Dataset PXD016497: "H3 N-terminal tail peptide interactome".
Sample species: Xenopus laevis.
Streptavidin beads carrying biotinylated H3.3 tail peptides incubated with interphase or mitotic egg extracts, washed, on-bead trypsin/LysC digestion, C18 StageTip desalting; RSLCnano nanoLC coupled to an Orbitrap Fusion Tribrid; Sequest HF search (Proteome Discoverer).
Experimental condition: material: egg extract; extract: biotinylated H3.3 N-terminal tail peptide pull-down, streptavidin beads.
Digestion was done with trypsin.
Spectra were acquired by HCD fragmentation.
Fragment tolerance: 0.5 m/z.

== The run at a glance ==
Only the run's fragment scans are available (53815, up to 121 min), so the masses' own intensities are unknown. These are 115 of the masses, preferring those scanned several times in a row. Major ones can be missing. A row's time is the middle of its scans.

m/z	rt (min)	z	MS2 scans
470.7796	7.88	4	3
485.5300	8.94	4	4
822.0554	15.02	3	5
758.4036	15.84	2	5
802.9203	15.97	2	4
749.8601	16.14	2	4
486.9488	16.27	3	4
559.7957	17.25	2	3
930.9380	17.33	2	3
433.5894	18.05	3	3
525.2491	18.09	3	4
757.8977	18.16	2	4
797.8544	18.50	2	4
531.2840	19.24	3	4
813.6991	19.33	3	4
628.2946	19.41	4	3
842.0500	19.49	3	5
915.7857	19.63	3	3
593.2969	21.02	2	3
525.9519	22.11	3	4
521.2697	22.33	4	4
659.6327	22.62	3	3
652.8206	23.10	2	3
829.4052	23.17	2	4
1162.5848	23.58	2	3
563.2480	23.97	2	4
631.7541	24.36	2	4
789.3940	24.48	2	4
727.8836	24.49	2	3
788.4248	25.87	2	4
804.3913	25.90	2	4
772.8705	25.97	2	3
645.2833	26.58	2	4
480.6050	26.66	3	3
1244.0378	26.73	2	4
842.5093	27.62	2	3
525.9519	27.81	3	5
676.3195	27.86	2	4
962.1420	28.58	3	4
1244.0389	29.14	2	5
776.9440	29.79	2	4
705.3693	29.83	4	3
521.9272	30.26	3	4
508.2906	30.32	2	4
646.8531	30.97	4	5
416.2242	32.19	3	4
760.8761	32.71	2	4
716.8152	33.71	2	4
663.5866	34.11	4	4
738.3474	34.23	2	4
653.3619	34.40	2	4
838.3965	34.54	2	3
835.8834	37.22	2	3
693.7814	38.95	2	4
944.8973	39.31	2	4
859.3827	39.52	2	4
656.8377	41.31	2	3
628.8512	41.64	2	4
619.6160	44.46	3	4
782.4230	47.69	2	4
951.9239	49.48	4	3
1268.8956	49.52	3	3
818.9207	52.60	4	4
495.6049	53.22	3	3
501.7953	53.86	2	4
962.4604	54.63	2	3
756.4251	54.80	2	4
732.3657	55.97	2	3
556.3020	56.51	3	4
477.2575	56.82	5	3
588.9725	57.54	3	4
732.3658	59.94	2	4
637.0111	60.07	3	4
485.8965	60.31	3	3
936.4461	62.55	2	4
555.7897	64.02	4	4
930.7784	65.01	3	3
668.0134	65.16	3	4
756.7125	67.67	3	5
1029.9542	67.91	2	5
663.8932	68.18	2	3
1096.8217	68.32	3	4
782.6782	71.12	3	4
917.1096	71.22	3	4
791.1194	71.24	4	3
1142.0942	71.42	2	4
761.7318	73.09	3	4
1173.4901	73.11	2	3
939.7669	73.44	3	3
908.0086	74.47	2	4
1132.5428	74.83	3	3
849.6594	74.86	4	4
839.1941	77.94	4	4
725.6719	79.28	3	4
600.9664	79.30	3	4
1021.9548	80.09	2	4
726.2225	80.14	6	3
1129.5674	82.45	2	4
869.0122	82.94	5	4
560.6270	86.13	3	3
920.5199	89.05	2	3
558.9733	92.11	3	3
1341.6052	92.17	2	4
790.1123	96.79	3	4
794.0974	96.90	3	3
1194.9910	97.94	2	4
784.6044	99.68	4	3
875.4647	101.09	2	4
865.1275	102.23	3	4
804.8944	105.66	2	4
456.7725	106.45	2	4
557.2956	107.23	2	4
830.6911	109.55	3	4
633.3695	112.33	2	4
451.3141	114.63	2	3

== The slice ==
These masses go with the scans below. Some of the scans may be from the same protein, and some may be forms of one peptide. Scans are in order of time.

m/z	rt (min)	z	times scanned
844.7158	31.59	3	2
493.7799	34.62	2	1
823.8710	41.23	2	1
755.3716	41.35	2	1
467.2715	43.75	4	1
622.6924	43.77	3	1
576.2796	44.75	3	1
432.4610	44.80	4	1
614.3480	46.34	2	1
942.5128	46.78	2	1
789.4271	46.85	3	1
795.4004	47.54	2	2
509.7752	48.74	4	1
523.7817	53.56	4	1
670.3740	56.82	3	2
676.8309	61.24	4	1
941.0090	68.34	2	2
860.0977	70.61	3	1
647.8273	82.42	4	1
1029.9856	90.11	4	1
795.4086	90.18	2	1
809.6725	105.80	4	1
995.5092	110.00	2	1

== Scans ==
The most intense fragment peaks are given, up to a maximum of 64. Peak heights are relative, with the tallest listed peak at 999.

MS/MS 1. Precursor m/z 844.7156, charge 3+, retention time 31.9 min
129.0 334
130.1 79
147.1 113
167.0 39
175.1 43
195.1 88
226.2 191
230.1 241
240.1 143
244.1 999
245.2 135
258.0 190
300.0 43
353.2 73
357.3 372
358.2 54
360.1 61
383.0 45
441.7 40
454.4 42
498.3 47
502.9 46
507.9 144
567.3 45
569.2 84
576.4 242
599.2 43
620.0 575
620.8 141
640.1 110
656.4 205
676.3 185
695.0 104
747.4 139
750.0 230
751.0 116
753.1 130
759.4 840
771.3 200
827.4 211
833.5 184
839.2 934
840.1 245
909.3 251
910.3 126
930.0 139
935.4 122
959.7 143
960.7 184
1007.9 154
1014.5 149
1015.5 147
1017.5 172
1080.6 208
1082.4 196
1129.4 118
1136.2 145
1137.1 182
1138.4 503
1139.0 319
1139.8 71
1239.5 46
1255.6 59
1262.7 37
Assignments:
b3: 357.3
y1-H2O: 129.0
y10(2+): 576.4
y2-H2O: 230.1
y9: 1014.5
y9(2+): 507.9
y13(2+): 753.1
y1: 147.1
b10(2+): 640.1
b3 isotope: 358.2
b5(2+): 300.0
b5: 599.2
y3(2+): 175.1
Suggested sequence: EVKELYCYFCCHSNVEVHTTK
Probability correct: 98%
Protein: Glycosyltransferase family 92 protein (XB5947713.L, A0A1L8F5Z1)

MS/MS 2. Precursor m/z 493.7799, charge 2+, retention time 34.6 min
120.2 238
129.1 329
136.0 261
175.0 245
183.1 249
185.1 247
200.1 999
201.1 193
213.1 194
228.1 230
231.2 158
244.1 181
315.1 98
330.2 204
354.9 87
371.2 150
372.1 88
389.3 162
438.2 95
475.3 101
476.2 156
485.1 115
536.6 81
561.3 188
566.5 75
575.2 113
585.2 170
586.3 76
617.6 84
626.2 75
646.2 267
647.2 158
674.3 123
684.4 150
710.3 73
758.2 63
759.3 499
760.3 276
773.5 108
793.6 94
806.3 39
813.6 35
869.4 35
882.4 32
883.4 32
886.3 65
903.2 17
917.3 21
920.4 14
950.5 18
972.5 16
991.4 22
Assignments: -
Suggested sequence: unknown

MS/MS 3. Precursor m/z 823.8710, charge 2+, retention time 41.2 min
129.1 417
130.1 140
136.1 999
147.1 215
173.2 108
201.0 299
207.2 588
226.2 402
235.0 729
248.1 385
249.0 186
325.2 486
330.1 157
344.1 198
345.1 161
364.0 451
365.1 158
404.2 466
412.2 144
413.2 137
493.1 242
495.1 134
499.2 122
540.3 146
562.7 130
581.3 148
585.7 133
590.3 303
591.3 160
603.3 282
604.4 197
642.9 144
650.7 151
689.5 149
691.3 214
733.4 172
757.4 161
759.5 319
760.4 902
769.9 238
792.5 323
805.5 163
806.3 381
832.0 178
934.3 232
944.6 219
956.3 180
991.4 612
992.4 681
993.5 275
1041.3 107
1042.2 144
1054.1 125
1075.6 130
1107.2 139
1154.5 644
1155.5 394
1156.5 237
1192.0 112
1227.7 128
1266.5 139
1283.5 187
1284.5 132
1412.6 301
Assignments:
b2: 235.0
y10: 1154.5
y9: 991.4
a2: 207.2
y4: 404.2
b3: 364.0
y1-H2O: 129.1
y10 isotope: 1155.5
y2: 248.1
y5: 590.3
y12: 1412.6
b4: 493.1
y1: 147.1
y6: 691.3
y11: 1283.5
b8: 956.3
y13-H2O(2+): 733.4
b3 isotope: 365.1
y3-NH3: 330.1
y11-NH3: 1266.5
y11 isotope: 1284.5
Suggested sequence: YAEEYGNETWGVTK
Probability correct: 99%
Protein: Calreticulin (calr.L, Q7ZWU8)

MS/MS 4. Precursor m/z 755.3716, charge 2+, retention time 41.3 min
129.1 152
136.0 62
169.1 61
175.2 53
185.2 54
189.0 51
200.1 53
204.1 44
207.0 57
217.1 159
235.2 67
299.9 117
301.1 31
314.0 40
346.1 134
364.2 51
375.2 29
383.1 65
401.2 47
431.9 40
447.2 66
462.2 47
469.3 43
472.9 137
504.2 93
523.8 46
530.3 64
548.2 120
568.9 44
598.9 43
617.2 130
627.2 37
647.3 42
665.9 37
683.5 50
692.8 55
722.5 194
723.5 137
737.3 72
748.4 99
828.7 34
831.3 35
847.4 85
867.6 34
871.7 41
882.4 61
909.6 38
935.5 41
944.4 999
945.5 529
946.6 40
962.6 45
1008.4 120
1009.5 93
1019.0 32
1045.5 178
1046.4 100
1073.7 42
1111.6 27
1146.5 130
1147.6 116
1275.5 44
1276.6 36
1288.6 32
Assignments:
y8: 944.4
y8 isotope: 945.5
y9: 1045.5
b2-H2O: 217.1
y8(2+): 472.9
b3-H2O: 346.1
y5: 617.2
y10: 1146.5
b5-H2O: 548.2
y10 isotope: 1147.6
y9 isotope: 1046.4
y6: 748.4
y4: 504.2
y7: 847.4
b2: 235.2
b4-H2O: 447.2
a2: 207.0
y1: 175.2
b3: 364.2
y11: 1275.5
y11 isotope: 1276.6
Suggested sequence: FSETTPVMINNTR
Probability correct: 99%
Protein: Zinc finger protein 638 isoform X1 (znf638.S, A0A8J1M0N6)

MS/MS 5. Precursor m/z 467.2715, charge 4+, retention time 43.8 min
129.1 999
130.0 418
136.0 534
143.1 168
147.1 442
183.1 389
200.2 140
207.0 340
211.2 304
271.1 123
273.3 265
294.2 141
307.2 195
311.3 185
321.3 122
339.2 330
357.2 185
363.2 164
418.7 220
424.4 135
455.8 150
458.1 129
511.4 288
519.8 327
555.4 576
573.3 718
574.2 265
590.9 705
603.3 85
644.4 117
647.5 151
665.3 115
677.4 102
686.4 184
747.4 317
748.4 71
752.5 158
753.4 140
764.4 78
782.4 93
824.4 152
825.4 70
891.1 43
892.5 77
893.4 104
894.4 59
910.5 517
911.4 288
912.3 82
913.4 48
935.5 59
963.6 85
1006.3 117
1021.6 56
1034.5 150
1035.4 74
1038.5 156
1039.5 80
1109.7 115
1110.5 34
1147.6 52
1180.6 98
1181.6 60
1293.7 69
Assignments:
y1-H2O: 129.1
b5: 573.3
y10(2+): 590.9
y9(2+): 555.4
immonium Y: 136.0
y7: 910.5
y1: 147.1
a2: 207.0
y3-H2O: 339.2
y8(2+): 519.8
y6: 747.4
y7 isotope: 911.4
b5 isotope: 574.2
y3: 357.2
b6: 686.4
b3: 363.2
y13(2+): 752.5
y8: 1038.5
y11(2+): 647.5
y7(2+): 455.8
y9: 1109.7
y7-NH3: 893.4
y10: 1180.6
y8 isotope: 1039.5
y7-H2O: 892.5
y6 isotope: 748.4
y11: 1293.7
y10 isotope: 1181.6
y7-NH3 isotope: 894.4
y8-NH3: 1021.6
y9 isotope: 1110.5
Suggested sequence: AYKPLIAAQYSRFPIK
Probability correct: 99%
Protein: Elongation factor 1-gamma-B (eef1g-b, Q91375)

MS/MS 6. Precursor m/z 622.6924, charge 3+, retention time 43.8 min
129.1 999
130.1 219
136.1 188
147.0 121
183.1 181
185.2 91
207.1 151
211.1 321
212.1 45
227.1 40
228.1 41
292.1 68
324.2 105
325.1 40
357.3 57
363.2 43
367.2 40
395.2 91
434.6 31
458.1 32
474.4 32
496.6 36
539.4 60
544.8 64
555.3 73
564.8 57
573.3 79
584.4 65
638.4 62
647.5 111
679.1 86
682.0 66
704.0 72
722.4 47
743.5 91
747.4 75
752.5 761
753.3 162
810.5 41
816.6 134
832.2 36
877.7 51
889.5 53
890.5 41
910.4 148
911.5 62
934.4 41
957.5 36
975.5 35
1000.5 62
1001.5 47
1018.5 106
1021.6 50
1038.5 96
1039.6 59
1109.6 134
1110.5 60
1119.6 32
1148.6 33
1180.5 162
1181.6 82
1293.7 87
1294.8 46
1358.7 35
Same neutral mass as scan 5, in a different charge state and at about the same time. Recurring here: scan 5's y6, y7, y8, y9, y10, y11, y11(2+) and y13(2+).
Assignments:
y1-H2O: 129.1
y13(2+): 752.5
immonium Y: 136.1
y10: 1180.5
a2: 207.1
y7: 910.4
y9: 1109.6
y14(2+): 816.6
y1: 147.0
y11(2+): 647.5
y8: 1038.5
y13-H2O(2+): 743.5
y11: 1293.7
y10 isotope: 1181.6
b5: 573.3
y6: 747.4
y12(2+): 704.0
b12(2+): 682.0
y7 isotope: 911.5
y11-H2O(2+): 638.4
y9 isotope: 1110.5
y8 isotope: 1039.6
y3: 357.3
y11 isotope: 1294.8
b3: 363.2
b8-H2O: 810.5
b10: 1119.6
Suggested sequence: AYKPLIAAQYSRFPIK
Probability correct: 99%
Protein: Elongation factor 1-gamma-B (eef1g-b, Q91375)

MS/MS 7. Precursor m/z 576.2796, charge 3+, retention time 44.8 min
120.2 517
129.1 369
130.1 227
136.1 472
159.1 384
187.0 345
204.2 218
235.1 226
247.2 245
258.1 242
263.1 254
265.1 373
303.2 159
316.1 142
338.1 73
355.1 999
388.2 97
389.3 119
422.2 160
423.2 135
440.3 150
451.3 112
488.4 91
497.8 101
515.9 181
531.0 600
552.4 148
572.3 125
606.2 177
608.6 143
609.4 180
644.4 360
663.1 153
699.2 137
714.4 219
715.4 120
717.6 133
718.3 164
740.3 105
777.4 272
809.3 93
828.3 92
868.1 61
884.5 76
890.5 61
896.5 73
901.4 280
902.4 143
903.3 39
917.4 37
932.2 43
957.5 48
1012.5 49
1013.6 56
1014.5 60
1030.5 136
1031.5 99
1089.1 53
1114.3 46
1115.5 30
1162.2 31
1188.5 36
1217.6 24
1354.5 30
Assignments:
immonium F: 120.2
immonium Y: 136.1
immonium W: 159.1
a2: 265.1
y1-H2O: 129.1
y11(2+) or b10(2+): 644.4
y2-NH3: 187.0
y8: 901.4
y2: 204.2
y9(2+): 515.9
y12(2+): 718.3
y4-H2O or b3-H2O: 422.2
y3: 303.2
y4 or b3: 440.3
y8 isotope: 902.4
y9: 1030.5
y8(2+): 451.3
b8-H2O(2+): 497.8
y9 isotope: 1031.5
y8-NH3: 884.5
y9-NH3: 1013.6
Suggested sequence: EYFAWEGEFKHVGK
Probability correct: 99%
Protein: Elongation factor 1-gamma-B (eef1g-b, Q91375)

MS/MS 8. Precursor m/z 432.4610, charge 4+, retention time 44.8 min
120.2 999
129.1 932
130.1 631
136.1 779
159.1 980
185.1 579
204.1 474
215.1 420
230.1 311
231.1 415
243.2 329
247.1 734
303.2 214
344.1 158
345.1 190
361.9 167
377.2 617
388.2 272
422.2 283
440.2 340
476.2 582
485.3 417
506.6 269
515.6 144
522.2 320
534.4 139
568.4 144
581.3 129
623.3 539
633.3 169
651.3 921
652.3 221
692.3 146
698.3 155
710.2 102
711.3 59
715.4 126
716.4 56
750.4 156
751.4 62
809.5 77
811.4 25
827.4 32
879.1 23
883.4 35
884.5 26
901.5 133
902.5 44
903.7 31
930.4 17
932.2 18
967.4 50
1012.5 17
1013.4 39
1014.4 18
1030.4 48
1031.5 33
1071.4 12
The same neutral mass as scan 7, in a different charge state and at about the same time. The peaks in common include that scan's y2, y3, y8, y9 and y9(2+).
Assignments:
immonium F: 120.2
immonium W: 159.1
y1-H2O: 129.1
immonium Y: 136.1
y2: 204.1
y4 or b3: 440.2
b3-H2O or y4-H2O: 422.2
b8(2+) or y9-H2O(2+): 506.6
y3: 303.2
y9(3+): 344.1
y6-NH3: 698.3
y5: 568.4
y9(2+): 515.6
y8: 901.5
y6: 715.4
y6 isotope: 716.4
y9: 1030.4
y8 isotope: 902.5
b7: 883.4
y9 isotope: 1031.5
y7-NH3: 827.4
b8: 1012.5
Suggested sequence: EYFAWEGEFKHVGK
Probability correct: 99%
Protein: Elongation factor 1-gamma-B (eef1g-b, Q91375)

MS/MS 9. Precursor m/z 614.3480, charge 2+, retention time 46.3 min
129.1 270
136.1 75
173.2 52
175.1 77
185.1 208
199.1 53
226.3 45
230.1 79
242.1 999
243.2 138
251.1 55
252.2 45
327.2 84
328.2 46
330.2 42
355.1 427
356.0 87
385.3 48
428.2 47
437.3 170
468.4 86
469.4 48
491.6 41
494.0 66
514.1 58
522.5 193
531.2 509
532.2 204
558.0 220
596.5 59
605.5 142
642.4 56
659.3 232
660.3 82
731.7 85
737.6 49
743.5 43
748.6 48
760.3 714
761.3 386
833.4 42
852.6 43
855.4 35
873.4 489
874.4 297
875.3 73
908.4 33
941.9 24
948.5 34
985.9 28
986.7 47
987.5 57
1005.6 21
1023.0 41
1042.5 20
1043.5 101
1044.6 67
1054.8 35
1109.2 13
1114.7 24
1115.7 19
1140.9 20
Assignments:
b3: 242.1
y6: 760.3
y4: 531.2
y7: 873.4
b4: 355.1
y6 isotope: 761.3
y7 isotope: 874.4
y5: 659.3
y10(2+): 558.0
b2: 185.1
y4 isotope: 532.2
y9(2+): 522.5
y7(2+): 437.3
parent-H2O(2+): 605.5
y9: 1043.5
b4 isotope: 356.0
b5: 468.4
a4: 327.2
y5 isotope: 660.3
y1: 175.1
y9 isotope: 1044.6
y8: 986.7
y5(2+): 330.2
y7-H2O: 855.4
y10: 1114.7
y10 isotope: 1115.7
Suggested sequence: [Acetyl]-AAGLLTKPQMR
Probability correct: 99%
Protein: Cytochrome c oxidase subunit 6C (cox6c.S, Q6NTP3)

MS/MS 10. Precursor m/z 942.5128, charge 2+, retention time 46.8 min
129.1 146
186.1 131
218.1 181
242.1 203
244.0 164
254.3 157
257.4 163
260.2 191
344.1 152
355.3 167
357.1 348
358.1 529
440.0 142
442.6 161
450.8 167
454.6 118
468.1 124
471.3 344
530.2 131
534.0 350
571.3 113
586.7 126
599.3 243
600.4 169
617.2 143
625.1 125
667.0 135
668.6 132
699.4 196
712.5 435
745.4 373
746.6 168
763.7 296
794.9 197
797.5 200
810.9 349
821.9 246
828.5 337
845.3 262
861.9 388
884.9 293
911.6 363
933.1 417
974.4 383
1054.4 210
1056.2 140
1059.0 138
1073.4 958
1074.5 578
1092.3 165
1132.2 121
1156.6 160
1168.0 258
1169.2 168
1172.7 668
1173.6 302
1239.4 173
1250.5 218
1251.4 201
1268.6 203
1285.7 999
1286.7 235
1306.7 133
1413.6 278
Assignments:
y11: 1285.7
y9: 1073.4
y10: 1172.7
y9 isotope: 1074.5
b3: 358.1
b6: 712.5
parent-H2O(2+): 933.1
y8: 974.4
y6: 745.4
b4: 471.3
y10 isotope: 1173.6
y12: 1413.6
b5: 599.3
y11 isotope: 1286.7
b11-NH3: 1250.5
y11-NH3: 1268.6
b11-NH3 isotope: 1251.4
y6 isotope: 746.6
y5: 617.2
y4: 530.2
a5: 571.3
Suggested sequence: IEDLQLVVNDKSQNLR
Probability correct: 99%
Protein: 26S proteasome regulatory subunit 8 (psmc5, P46470)

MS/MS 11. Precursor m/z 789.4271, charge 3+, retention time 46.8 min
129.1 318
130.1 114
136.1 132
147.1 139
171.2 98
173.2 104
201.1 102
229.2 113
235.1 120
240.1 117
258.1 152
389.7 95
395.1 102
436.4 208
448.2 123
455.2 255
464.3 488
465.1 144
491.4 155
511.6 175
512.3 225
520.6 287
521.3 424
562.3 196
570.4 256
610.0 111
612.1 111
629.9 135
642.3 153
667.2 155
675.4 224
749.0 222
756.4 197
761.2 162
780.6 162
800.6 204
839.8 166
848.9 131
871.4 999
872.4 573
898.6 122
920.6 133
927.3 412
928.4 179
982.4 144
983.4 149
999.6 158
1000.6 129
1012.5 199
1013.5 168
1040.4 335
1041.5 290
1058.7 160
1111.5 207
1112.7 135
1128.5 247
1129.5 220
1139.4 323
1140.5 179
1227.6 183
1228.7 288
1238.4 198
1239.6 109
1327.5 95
Assignments:
y8: 871.4
y8 isotope: 872.4
b8(2+): 464.3
b8: 927.3
b9: 1040.4
b10: 1139.4
y1-H2O: 129.1
b9(2+): 520.6
b10(2+): 570.4
y10: 1128.5
y6 or b12-H2O(2+): 675.4
y10 isotope: 1129.5
y8(2+): 436.4
b11: 1238.4
y11: 1227.6
b8 isotope: 928.4
b10 isotope: 1140.5
y9-NH3: 982.4
y1: 147.1
y4: 448.2
b11 isotope: 1239.6
Suggested sequence: QDRPQSTNIVVEQPVVQSTLK
Probability correct: 90%
Protein: Zinc finger protein 638 isoform X1 (znf638.S, A0A8J1M0N6)

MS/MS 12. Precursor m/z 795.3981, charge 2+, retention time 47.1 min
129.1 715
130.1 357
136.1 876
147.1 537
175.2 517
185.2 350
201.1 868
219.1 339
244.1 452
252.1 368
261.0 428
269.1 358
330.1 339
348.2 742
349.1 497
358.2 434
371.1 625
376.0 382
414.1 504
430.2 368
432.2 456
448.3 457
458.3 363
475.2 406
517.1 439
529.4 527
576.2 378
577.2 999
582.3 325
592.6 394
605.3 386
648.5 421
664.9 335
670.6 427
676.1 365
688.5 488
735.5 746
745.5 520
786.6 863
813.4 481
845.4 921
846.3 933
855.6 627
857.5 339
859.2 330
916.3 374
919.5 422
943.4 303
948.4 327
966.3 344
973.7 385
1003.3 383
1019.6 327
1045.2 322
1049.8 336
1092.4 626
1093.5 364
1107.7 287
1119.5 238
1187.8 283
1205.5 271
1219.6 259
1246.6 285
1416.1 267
Assignments: -
Suggested sequence: no reliable match

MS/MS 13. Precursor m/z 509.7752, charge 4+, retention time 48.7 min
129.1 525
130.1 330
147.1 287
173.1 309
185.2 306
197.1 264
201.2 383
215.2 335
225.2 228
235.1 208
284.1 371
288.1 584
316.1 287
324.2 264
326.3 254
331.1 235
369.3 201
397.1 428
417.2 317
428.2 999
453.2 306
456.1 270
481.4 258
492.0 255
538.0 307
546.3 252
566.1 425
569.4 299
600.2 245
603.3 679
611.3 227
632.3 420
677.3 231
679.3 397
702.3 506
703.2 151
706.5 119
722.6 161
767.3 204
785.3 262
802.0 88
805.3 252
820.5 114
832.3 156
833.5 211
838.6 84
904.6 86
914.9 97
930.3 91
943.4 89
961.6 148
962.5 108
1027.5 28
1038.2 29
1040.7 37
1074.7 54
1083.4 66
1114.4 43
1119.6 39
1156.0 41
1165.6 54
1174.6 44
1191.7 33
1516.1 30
Assignments:
y4: 428.2
y1-H2O: 129.1
b5: 566.1
b6 or y13(2+): 679.3
b5(2+): 284.1
a2: 215.2
y10(2+): 538.0
y13(3+): 453.2
b16(3+): 569.4
y1: 147.1
y9(2+): 481.4
b15(2+): 805.3
y3: 331.1
b2-H2O: 225.2
y9: 961.6
y10: 1074.7
Suggested sequence: LEGHELPADLPSHLVPPSK
Probability correct: 90%
Protein: EH domain-containing protein 1 (ehd1.L, Q32NW7)

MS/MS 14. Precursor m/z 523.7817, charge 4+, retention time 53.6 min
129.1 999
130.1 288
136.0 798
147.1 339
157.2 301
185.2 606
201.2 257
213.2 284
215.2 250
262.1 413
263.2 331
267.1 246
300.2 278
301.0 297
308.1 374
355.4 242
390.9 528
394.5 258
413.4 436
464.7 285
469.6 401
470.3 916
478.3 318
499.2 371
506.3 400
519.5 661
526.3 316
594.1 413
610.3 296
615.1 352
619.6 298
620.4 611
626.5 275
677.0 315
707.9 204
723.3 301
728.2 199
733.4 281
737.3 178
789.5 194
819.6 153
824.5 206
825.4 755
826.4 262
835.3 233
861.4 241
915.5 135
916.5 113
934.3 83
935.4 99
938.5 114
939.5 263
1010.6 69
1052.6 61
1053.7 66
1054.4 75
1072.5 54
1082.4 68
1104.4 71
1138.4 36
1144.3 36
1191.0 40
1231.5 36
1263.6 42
Assignments:
y7: 825.4
parent-H2O(4+): 519.5
y2: 262.1
y16(3+): 594.1
y5(2+): 308.1
y5: 615.1
y4: 478.3
y1-H2O or b3(2+): 157.2
b7-H2O: 723.3
y11(2+): 619.6
b6-H2O: 610.3
y17(3+): 626.5
y17(2+): 939.5
y7 isotope: 826.4
y6: 728.2
y14(2+): 789.5
y8: 938.5
y9: 1053.7
Suggested sequence: QSPSDLLLGKDIPLHESSR
Probability correct: 99%
Protein: Zinc finger protein 638 isoform X1 (znf638.S, A0A8J1M0N6)

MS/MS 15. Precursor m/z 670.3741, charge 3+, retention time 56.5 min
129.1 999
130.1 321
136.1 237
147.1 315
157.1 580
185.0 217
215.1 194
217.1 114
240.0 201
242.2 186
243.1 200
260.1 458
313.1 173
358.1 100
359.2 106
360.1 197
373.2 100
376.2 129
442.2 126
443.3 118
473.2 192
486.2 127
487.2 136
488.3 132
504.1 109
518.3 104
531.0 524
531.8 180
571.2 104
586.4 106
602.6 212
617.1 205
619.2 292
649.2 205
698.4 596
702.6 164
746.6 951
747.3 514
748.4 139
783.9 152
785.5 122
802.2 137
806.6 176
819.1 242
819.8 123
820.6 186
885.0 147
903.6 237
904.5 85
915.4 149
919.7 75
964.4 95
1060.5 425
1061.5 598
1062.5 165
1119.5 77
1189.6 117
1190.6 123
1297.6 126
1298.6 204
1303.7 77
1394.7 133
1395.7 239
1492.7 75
Assignments:
y1-H2O: 129.1
y13(2+): 746.6
y12(2+): 698.4
y2: 260.1
y1: 147.1
b14(2+): 819.1
y11(2+): 649.2
y2-NH3: 243.1
b2: 242.2
y12: 1394.7
y11: 1297.6
y14(2+): 819.8
b4: 518.3
y3: 373.2
Suggested sequence: KIEFPPPNEEARLDILK
Probability correct: 99%
Protein: 26S proteasome regulatory subunit 8 (psmc5, P46470)

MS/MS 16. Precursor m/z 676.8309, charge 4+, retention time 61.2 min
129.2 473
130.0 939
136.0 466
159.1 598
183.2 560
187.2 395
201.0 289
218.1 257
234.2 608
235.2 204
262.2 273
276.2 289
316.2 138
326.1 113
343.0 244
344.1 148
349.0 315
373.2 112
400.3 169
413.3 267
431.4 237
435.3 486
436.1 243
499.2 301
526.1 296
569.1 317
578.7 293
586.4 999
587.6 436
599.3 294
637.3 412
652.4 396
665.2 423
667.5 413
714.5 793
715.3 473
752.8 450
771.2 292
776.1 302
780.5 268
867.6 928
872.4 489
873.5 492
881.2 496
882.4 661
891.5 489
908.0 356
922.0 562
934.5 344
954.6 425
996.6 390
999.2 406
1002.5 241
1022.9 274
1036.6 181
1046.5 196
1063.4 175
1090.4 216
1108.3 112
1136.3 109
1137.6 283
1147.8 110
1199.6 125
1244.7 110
Assignments:
y5: 586.4
y6: 714.5
a2: 234.2
b16(2+): 922.0
b15(2+): 872.4
y1-H2O: 129.2
y6 isotope: 715.3
immonium Y: 136.0
y13(2+) or y19(3+): 752.8
y5 isotope: 587.6
y17(2+): 999.2
y16(2+): 934.5
y15(3+): 569.1
a3: 349.0
y4: 499.2
y14(3+): 526.1
b2: 262.2
y7(2+): 431.4
y18(2+): 1063.4
y3: 400.3
b10: 1199.6
Suggested sequence: NFDAMKEYEAMREAGVFQSVRPK with an M+1 precursor
Probability correct: 99%
Protein: Cytochrome c oxidase subunit 6C (cox6c.S, Q6NTP3)

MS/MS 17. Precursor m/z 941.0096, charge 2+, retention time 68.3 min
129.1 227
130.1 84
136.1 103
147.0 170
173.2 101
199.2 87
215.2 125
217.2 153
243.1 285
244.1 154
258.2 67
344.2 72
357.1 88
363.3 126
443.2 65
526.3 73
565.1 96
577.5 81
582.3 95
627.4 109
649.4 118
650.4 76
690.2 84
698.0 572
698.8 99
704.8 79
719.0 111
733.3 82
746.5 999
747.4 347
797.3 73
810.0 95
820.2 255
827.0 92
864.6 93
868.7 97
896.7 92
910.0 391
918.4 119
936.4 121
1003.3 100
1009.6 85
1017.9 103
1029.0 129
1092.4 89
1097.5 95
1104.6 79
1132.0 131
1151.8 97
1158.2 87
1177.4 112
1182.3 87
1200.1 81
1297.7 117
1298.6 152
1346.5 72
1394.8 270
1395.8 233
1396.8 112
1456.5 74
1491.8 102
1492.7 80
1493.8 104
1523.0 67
Relative to scan 15, this peptide measures about 128.10 Da lighter. Shared peaks include scan 15's y1, y11, y11(2+), y12, y12(2+), y13(2+) and y14(2+).
Assignments:
y13(2+): 746.5
y12(2+): 698.0
b2: 243.1
y12: 1394.8
y14(2+): 820.2
y12 isotope: 1395.8
y1-H2O: 129.1
y1: 147.0
a2: 215.2
y11(2+): 649.4
y11: 1297.7
y13: 1491.8
y13 isotope: 1492.7
Suggested sequence: IEFPPPNEEARLDILK
Probability correct: 90%
Protein: 26S proteasome regulatory subunit 8 (psmc5, P46470)

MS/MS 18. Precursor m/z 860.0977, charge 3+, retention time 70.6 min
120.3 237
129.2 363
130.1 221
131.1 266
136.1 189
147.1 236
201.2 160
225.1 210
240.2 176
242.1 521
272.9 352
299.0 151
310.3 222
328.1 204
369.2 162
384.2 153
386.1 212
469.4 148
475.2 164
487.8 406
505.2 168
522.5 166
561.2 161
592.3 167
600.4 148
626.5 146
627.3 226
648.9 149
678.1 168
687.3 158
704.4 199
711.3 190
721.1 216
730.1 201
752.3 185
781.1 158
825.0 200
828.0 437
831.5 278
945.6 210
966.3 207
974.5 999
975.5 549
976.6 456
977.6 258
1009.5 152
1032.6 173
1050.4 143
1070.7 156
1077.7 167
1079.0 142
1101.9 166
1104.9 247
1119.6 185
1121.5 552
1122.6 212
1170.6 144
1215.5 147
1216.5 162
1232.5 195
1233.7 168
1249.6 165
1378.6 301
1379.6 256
Assignments:
y8: 974.5
y9: 1121.5
y8 isotope: 975.5
b2: 242.1
y8(2+): 487.8
y1-H2O: 129.2
y11: 1378.6
y11 isotope: 1379.6
y1: 147.1
b6: 627.3
b4: 386.1
y9 isotope: 1122.6
b2-NH3: 225.1
y10-NH3: 1232.5
immonium Y: 136.1
y10-NH3 isotope: 1233.7
y10: 1249.6
b4-NH3: 369.2
b21(2+): 1216.5
Suggested sequence: LQSGQLPETFVEQFPYETHTVK
Probability correct: 90%
Protein: non-specific serine/threonine protein kinase (pkr2.L, A0A1L8G7H7)

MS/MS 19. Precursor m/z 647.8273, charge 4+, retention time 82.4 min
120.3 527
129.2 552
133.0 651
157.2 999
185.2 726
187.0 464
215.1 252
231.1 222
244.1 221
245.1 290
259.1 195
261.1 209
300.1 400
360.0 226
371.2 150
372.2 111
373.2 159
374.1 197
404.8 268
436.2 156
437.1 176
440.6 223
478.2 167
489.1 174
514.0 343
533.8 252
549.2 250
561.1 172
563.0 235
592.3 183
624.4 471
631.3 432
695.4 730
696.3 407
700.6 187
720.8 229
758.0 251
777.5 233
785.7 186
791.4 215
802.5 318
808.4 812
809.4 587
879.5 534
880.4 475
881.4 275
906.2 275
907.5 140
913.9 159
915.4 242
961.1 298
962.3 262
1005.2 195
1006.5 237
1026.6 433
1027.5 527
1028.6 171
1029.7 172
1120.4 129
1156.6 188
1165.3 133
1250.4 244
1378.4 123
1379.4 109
Assignments:
a2: 157.2
y7: 808.4
y6: 695.4
b2: 185.2
y8: 879.5
y5: 624.4
y3(2+): 187.0
y9: 1026.6
y6 isotope: 696.3
b3: 300.1
y9(2+): 514.0
y21(3+): 802.5
y7(2+): 404.8
y13(2+): 758.0
y7-NH3: 791.4
y12(2+): 700.6
y15(3+): 592.3
y3: 373.2
a4: 371.2
b21(2+): 1165.3
Suggested sequence: LADVDKDGFLDDEEFALANHLIK
Probability correct: 99%
Protein: EH domain-containing protein 1 (ehd1.L, Q32NW7)

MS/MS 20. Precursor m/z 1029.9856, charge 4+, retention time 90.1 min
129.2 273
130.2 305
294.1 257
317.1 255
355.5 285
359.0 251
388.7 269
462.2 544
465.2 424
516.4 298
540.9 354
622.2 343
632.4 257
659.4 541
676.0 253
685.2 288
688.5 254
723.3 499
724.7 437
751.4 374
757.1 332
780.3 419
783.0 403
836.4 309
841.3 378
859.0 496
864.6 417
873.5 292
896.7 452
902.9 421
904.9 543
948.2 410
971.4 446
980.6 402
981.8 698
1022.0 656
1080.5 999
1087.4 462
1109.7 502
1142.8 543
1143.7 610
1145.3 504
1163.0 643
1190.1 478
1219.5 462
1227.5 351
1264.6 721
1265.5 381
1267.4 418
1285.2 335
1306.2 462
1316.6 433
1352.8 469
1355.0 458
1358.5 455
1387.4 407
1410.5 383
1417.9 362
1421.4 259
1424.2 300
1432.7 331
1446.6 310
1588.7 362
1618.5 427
Assignments:
y10: 1080.5
y12: 1264.6
y4: 462.2
b11: 1145.3
b14(2+): 723.3
y37(3+): 1267.4
y12 isotope: 1265.5
y10(2+): 540.9
y24(2+): 1227.5
y8: 836.4
y1-H2O: 129.2
b3: 317.1
y13(2+): 676.0
Suggested sequence: SNDRWSLAGGTTQAMSAVPESTTNSSQSPSPFAGFVDISK with an M+1 precursor
Probability correct: 65%
Competing matches: SNDRWSLAGGTTQ[Deamidated]AMSAVPESTTNSSQSPSPFAGFVDISK, 10%; SNDRWSLAGGTTQAMSAVPESTTN[Deamidated]SSQSPSPFAGFVDISK, 5%
Protein: non-specific serine/threonine protein kinase (pkr2.L, A0A1L8G7H7), if the peptide is right

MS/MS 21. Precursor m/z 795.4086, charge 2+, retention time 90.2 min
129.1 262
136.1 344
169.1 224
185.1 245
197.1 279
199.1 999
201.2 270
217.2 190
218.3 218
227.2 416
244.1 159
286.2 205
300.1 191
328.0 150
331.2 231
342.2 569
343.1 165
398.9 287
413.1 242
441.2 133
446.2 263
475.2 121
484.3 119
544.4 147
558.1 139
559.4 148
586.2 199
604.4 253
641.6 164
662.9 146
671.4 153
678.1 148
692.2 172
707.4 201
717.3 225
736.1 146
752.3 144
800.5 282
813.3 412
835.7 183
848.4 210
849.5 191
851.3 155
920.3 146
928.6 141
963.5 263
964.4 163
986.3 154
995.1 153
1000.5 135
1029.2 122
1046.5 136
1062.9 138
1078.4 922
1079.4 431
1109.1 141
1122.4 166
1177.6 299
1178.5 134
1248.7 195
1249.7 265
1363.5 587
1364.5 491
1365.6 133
Assignments:
a2: 199.1
y10: 1078.4
y13: 1363.5
b3: 342.2
y13 isotope: 1364.5
y10 isotope: 1079.4
b2: 227.2
y11: 1177.6
y2-NH3: 201.2
y4: 446.2
y9: 963.5
y1-H2O: 129.1
y6: 604.4
b4: 413.1
y3: 331.2
y7: 717.3
y2: 218.3
y8: 848.4
y6-H2O: 586.2
y12: 1248.7
y9 isotope: 964.4
b9: 986.3
y11 isotope: 1178.5
a5: 484.3
Suggested sequence: LLDAVDDMLASDIAK
Probability correct: 99%
Protein: EH domain-containing protein 1 (ehd1.L, Q32NW7)

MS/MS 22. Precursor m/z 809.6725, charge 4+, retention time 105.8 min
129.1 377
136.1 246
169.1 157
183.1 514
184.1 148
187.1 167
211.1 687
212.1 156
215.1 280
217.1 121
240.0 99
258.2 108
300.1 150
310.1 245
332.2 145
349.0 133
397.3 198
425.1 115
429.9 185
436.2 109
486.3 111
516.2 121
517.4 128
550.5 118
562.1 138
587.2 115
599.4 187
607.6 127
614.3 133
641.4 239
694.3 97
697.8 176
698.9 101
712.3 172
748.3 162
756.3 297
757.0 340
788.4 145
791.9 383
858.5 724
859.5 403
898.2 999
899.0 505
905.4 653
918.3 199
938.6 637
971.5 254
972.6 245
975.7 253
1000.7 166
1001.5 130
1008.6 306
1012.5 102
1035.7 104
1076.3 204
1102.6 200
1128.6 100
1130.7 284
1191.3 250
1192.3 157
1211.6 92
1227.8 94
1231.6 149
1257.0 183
Assignments:
y16(2+): 898.2
y8: 858.5
y8 isotope: 859.5
y14(2+): 791.9
y1-H2O: 129.1
b2: 215.1
y9: 971.5
y26(3+): 975.7
y21(2+): 1191.3
immonium Y: 136.1
y19(2+): 1076.3
y10: 1102.6
y8(2+): 429.9
y22(2+): 1257.0
y12(2+): 697.8
a2: 187.1
y11: 1231.6
y5-NH3: 614.3
y4: 516.2
b4: 425.1
y9(2+): 486.3
Suggested sequence: VDPLVSLMMVEKVPDSTYEMIGGLDKQIK
Probability correct: 99%
Protein: 26S proteasome regulatory subunit 8 (psmc5, P46470)

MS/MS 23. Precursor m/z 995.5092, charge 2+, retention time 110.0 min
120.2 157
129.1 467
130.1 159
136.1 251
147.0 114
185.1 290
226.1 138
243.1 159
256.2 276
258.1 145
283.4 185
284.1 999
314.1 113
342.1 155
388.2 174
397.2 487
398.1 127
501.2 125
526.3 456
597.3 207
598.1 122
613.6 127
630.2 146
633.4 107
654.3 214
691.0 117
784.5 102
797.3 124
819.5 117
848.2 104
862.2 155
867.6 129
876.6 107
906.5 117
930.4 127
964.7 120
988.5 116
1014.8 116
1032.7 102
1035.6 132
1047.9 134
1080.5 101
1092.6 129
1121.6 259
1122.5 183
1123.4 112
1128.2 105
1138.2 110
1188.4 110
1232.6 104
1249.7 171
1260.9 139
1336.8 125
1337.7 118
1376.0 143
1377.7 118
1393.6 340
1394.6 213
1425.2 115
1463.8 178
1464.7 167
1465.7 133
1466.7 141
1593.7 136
Assignments:
b3: 284.1
b4: 397.2
y1-H2O: 129.1
b5: 526.3
y12: 1393.6
b2: 185.1
a3: 256.2
y9: 1121.6
b7: 654.3
y12 isotope: 1394.6
b6: 597.3
y9 isotope: 1122.5
y3: 388.2
y10: 1249.7
y13: 1464.7
y5: 630.2
y2-NH3: 258.1
y14: 1593.7
y13 isotope: 1465.7
b4 isotope: 398.1
y4: 501.2
y14(2+): 797.3
y7: 906.5
y1: 147.0
y10-NH3: 1232.6
Suggested sequence: [Acetyl]-AAVLEAGSQSQFEELLQK
Probability correct: 99%
Protein: a variant or close relative of Glutaredoxin-3 (XELAEV_18034570mg, A0A974CER5)

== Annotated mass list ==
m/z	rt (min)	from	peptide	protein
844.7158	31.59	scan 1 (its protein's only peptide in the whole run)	EVKELYCYFCCHSNVEVHTTK	Glycosyltransferase family 92 protein (A0A1L8F5Z1) (rests on one peptide)
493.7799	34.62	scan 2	unknown	-
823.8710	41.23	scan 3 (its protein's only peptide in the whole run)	YAEEYGNETWGVTK	calr.L (rests on one peptide)
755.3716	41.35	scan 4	FSETTPVMINNTR	znf638.S
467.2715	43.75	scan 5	AYKPLIAAQYSRFPIK	eef1g-b
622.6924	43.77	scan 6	AYKPLIAAQYSRFPIK	eef1g-b
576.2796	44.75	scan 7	EYFAWEGEFKHVGK	eef1g-b
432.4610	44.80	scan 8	EYFAWEGEFKHVGK	eef1g-b
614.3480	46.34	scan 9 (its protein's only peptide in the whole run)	[Acetyl]-AAGLLTKPQMR	cox6c.S (rests on one peptide)
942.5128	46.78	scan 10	IEDLQLVVNDKSQNLR	psmc5
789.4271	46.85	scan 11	QDRPQSTNIVVEQPVVQSTLK	znf638.S
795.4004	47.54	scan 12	unknown	-
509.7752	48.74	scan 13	LEGHELPADLPSHLVPPSK	ehd1.L
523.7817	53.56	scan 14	QSPSDLLLGKDIPLHESSR	znf638.S
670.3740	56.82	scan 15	KIEFPPPNEEARLDILK	psmc5
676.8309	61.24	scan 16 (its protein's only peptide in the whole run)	NFDAMKEYEAMREAGVFQSVRPK with an M+1 precursor	cox6c.S (rests on one peptide)
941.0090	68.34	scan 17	IEFPPPNEEARLDILK	psmc5
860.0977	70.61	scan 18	LQSGQLPETFVEQFPYETHTVK	pkr2.L
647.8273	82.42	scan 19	LADVDKDGFLDDEEFALANHLIK	ehd1.L
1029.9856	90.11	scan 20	SNDRWSLAGGTTQAMSAVPESTTNSSQSPSPFAGFVDISK with an M+1 precursor (uncertain)	pkr2.L, if the peptide is right
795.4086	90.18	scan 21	LLDAVDDMLASDIAK	ehd1.L
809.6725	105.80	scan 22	VDPLVSLMMVEKVPDSTYEMIGGLDKQIK	psmc5
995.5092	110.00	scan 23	[Acetyl]-AAVLEAGSQSQFEELLQK	a variant or close relative of Glutaredoxin-3 (A0A974CER5)

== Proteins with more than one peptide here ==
- Scans 4, 11 and 14: 3 peptides of Zinc finger protein 638 isoform X1 (znf638.S, A0A8J1M0N6). These scans cover residues 228-246, 440-460 and 928-940 of its 2444 residues.
- Scans 5, 6, 7 and 8: 2 peptides of Elongation factor 1-gamma-B (eef1g-b, Q91375). These scans cover residues 15-30 and 415-428 of its 437 residues.
- Scans 9 and 16: 2 peptides of Cytochrome c oxidase subunit 6C (cox6c.S, Q6NTP3). These scans cover residues 2-12 and 55-77 of its 79 residues.
- Scans 10, 15, 17 and 22: 4 peptides of 26S proteasome regulatory subunit 8 (psmc5, P46470). These scans cover residues 23-38, 126-154 and 308-324 of its 461 residues.
- Scans 13, 19 and 21: 3 peptides of EH domain-containing protein 1 (ehd1.L, Q32NW7). These scans cover residues 378-392, 487-509 and 512-530 of its 534 residues.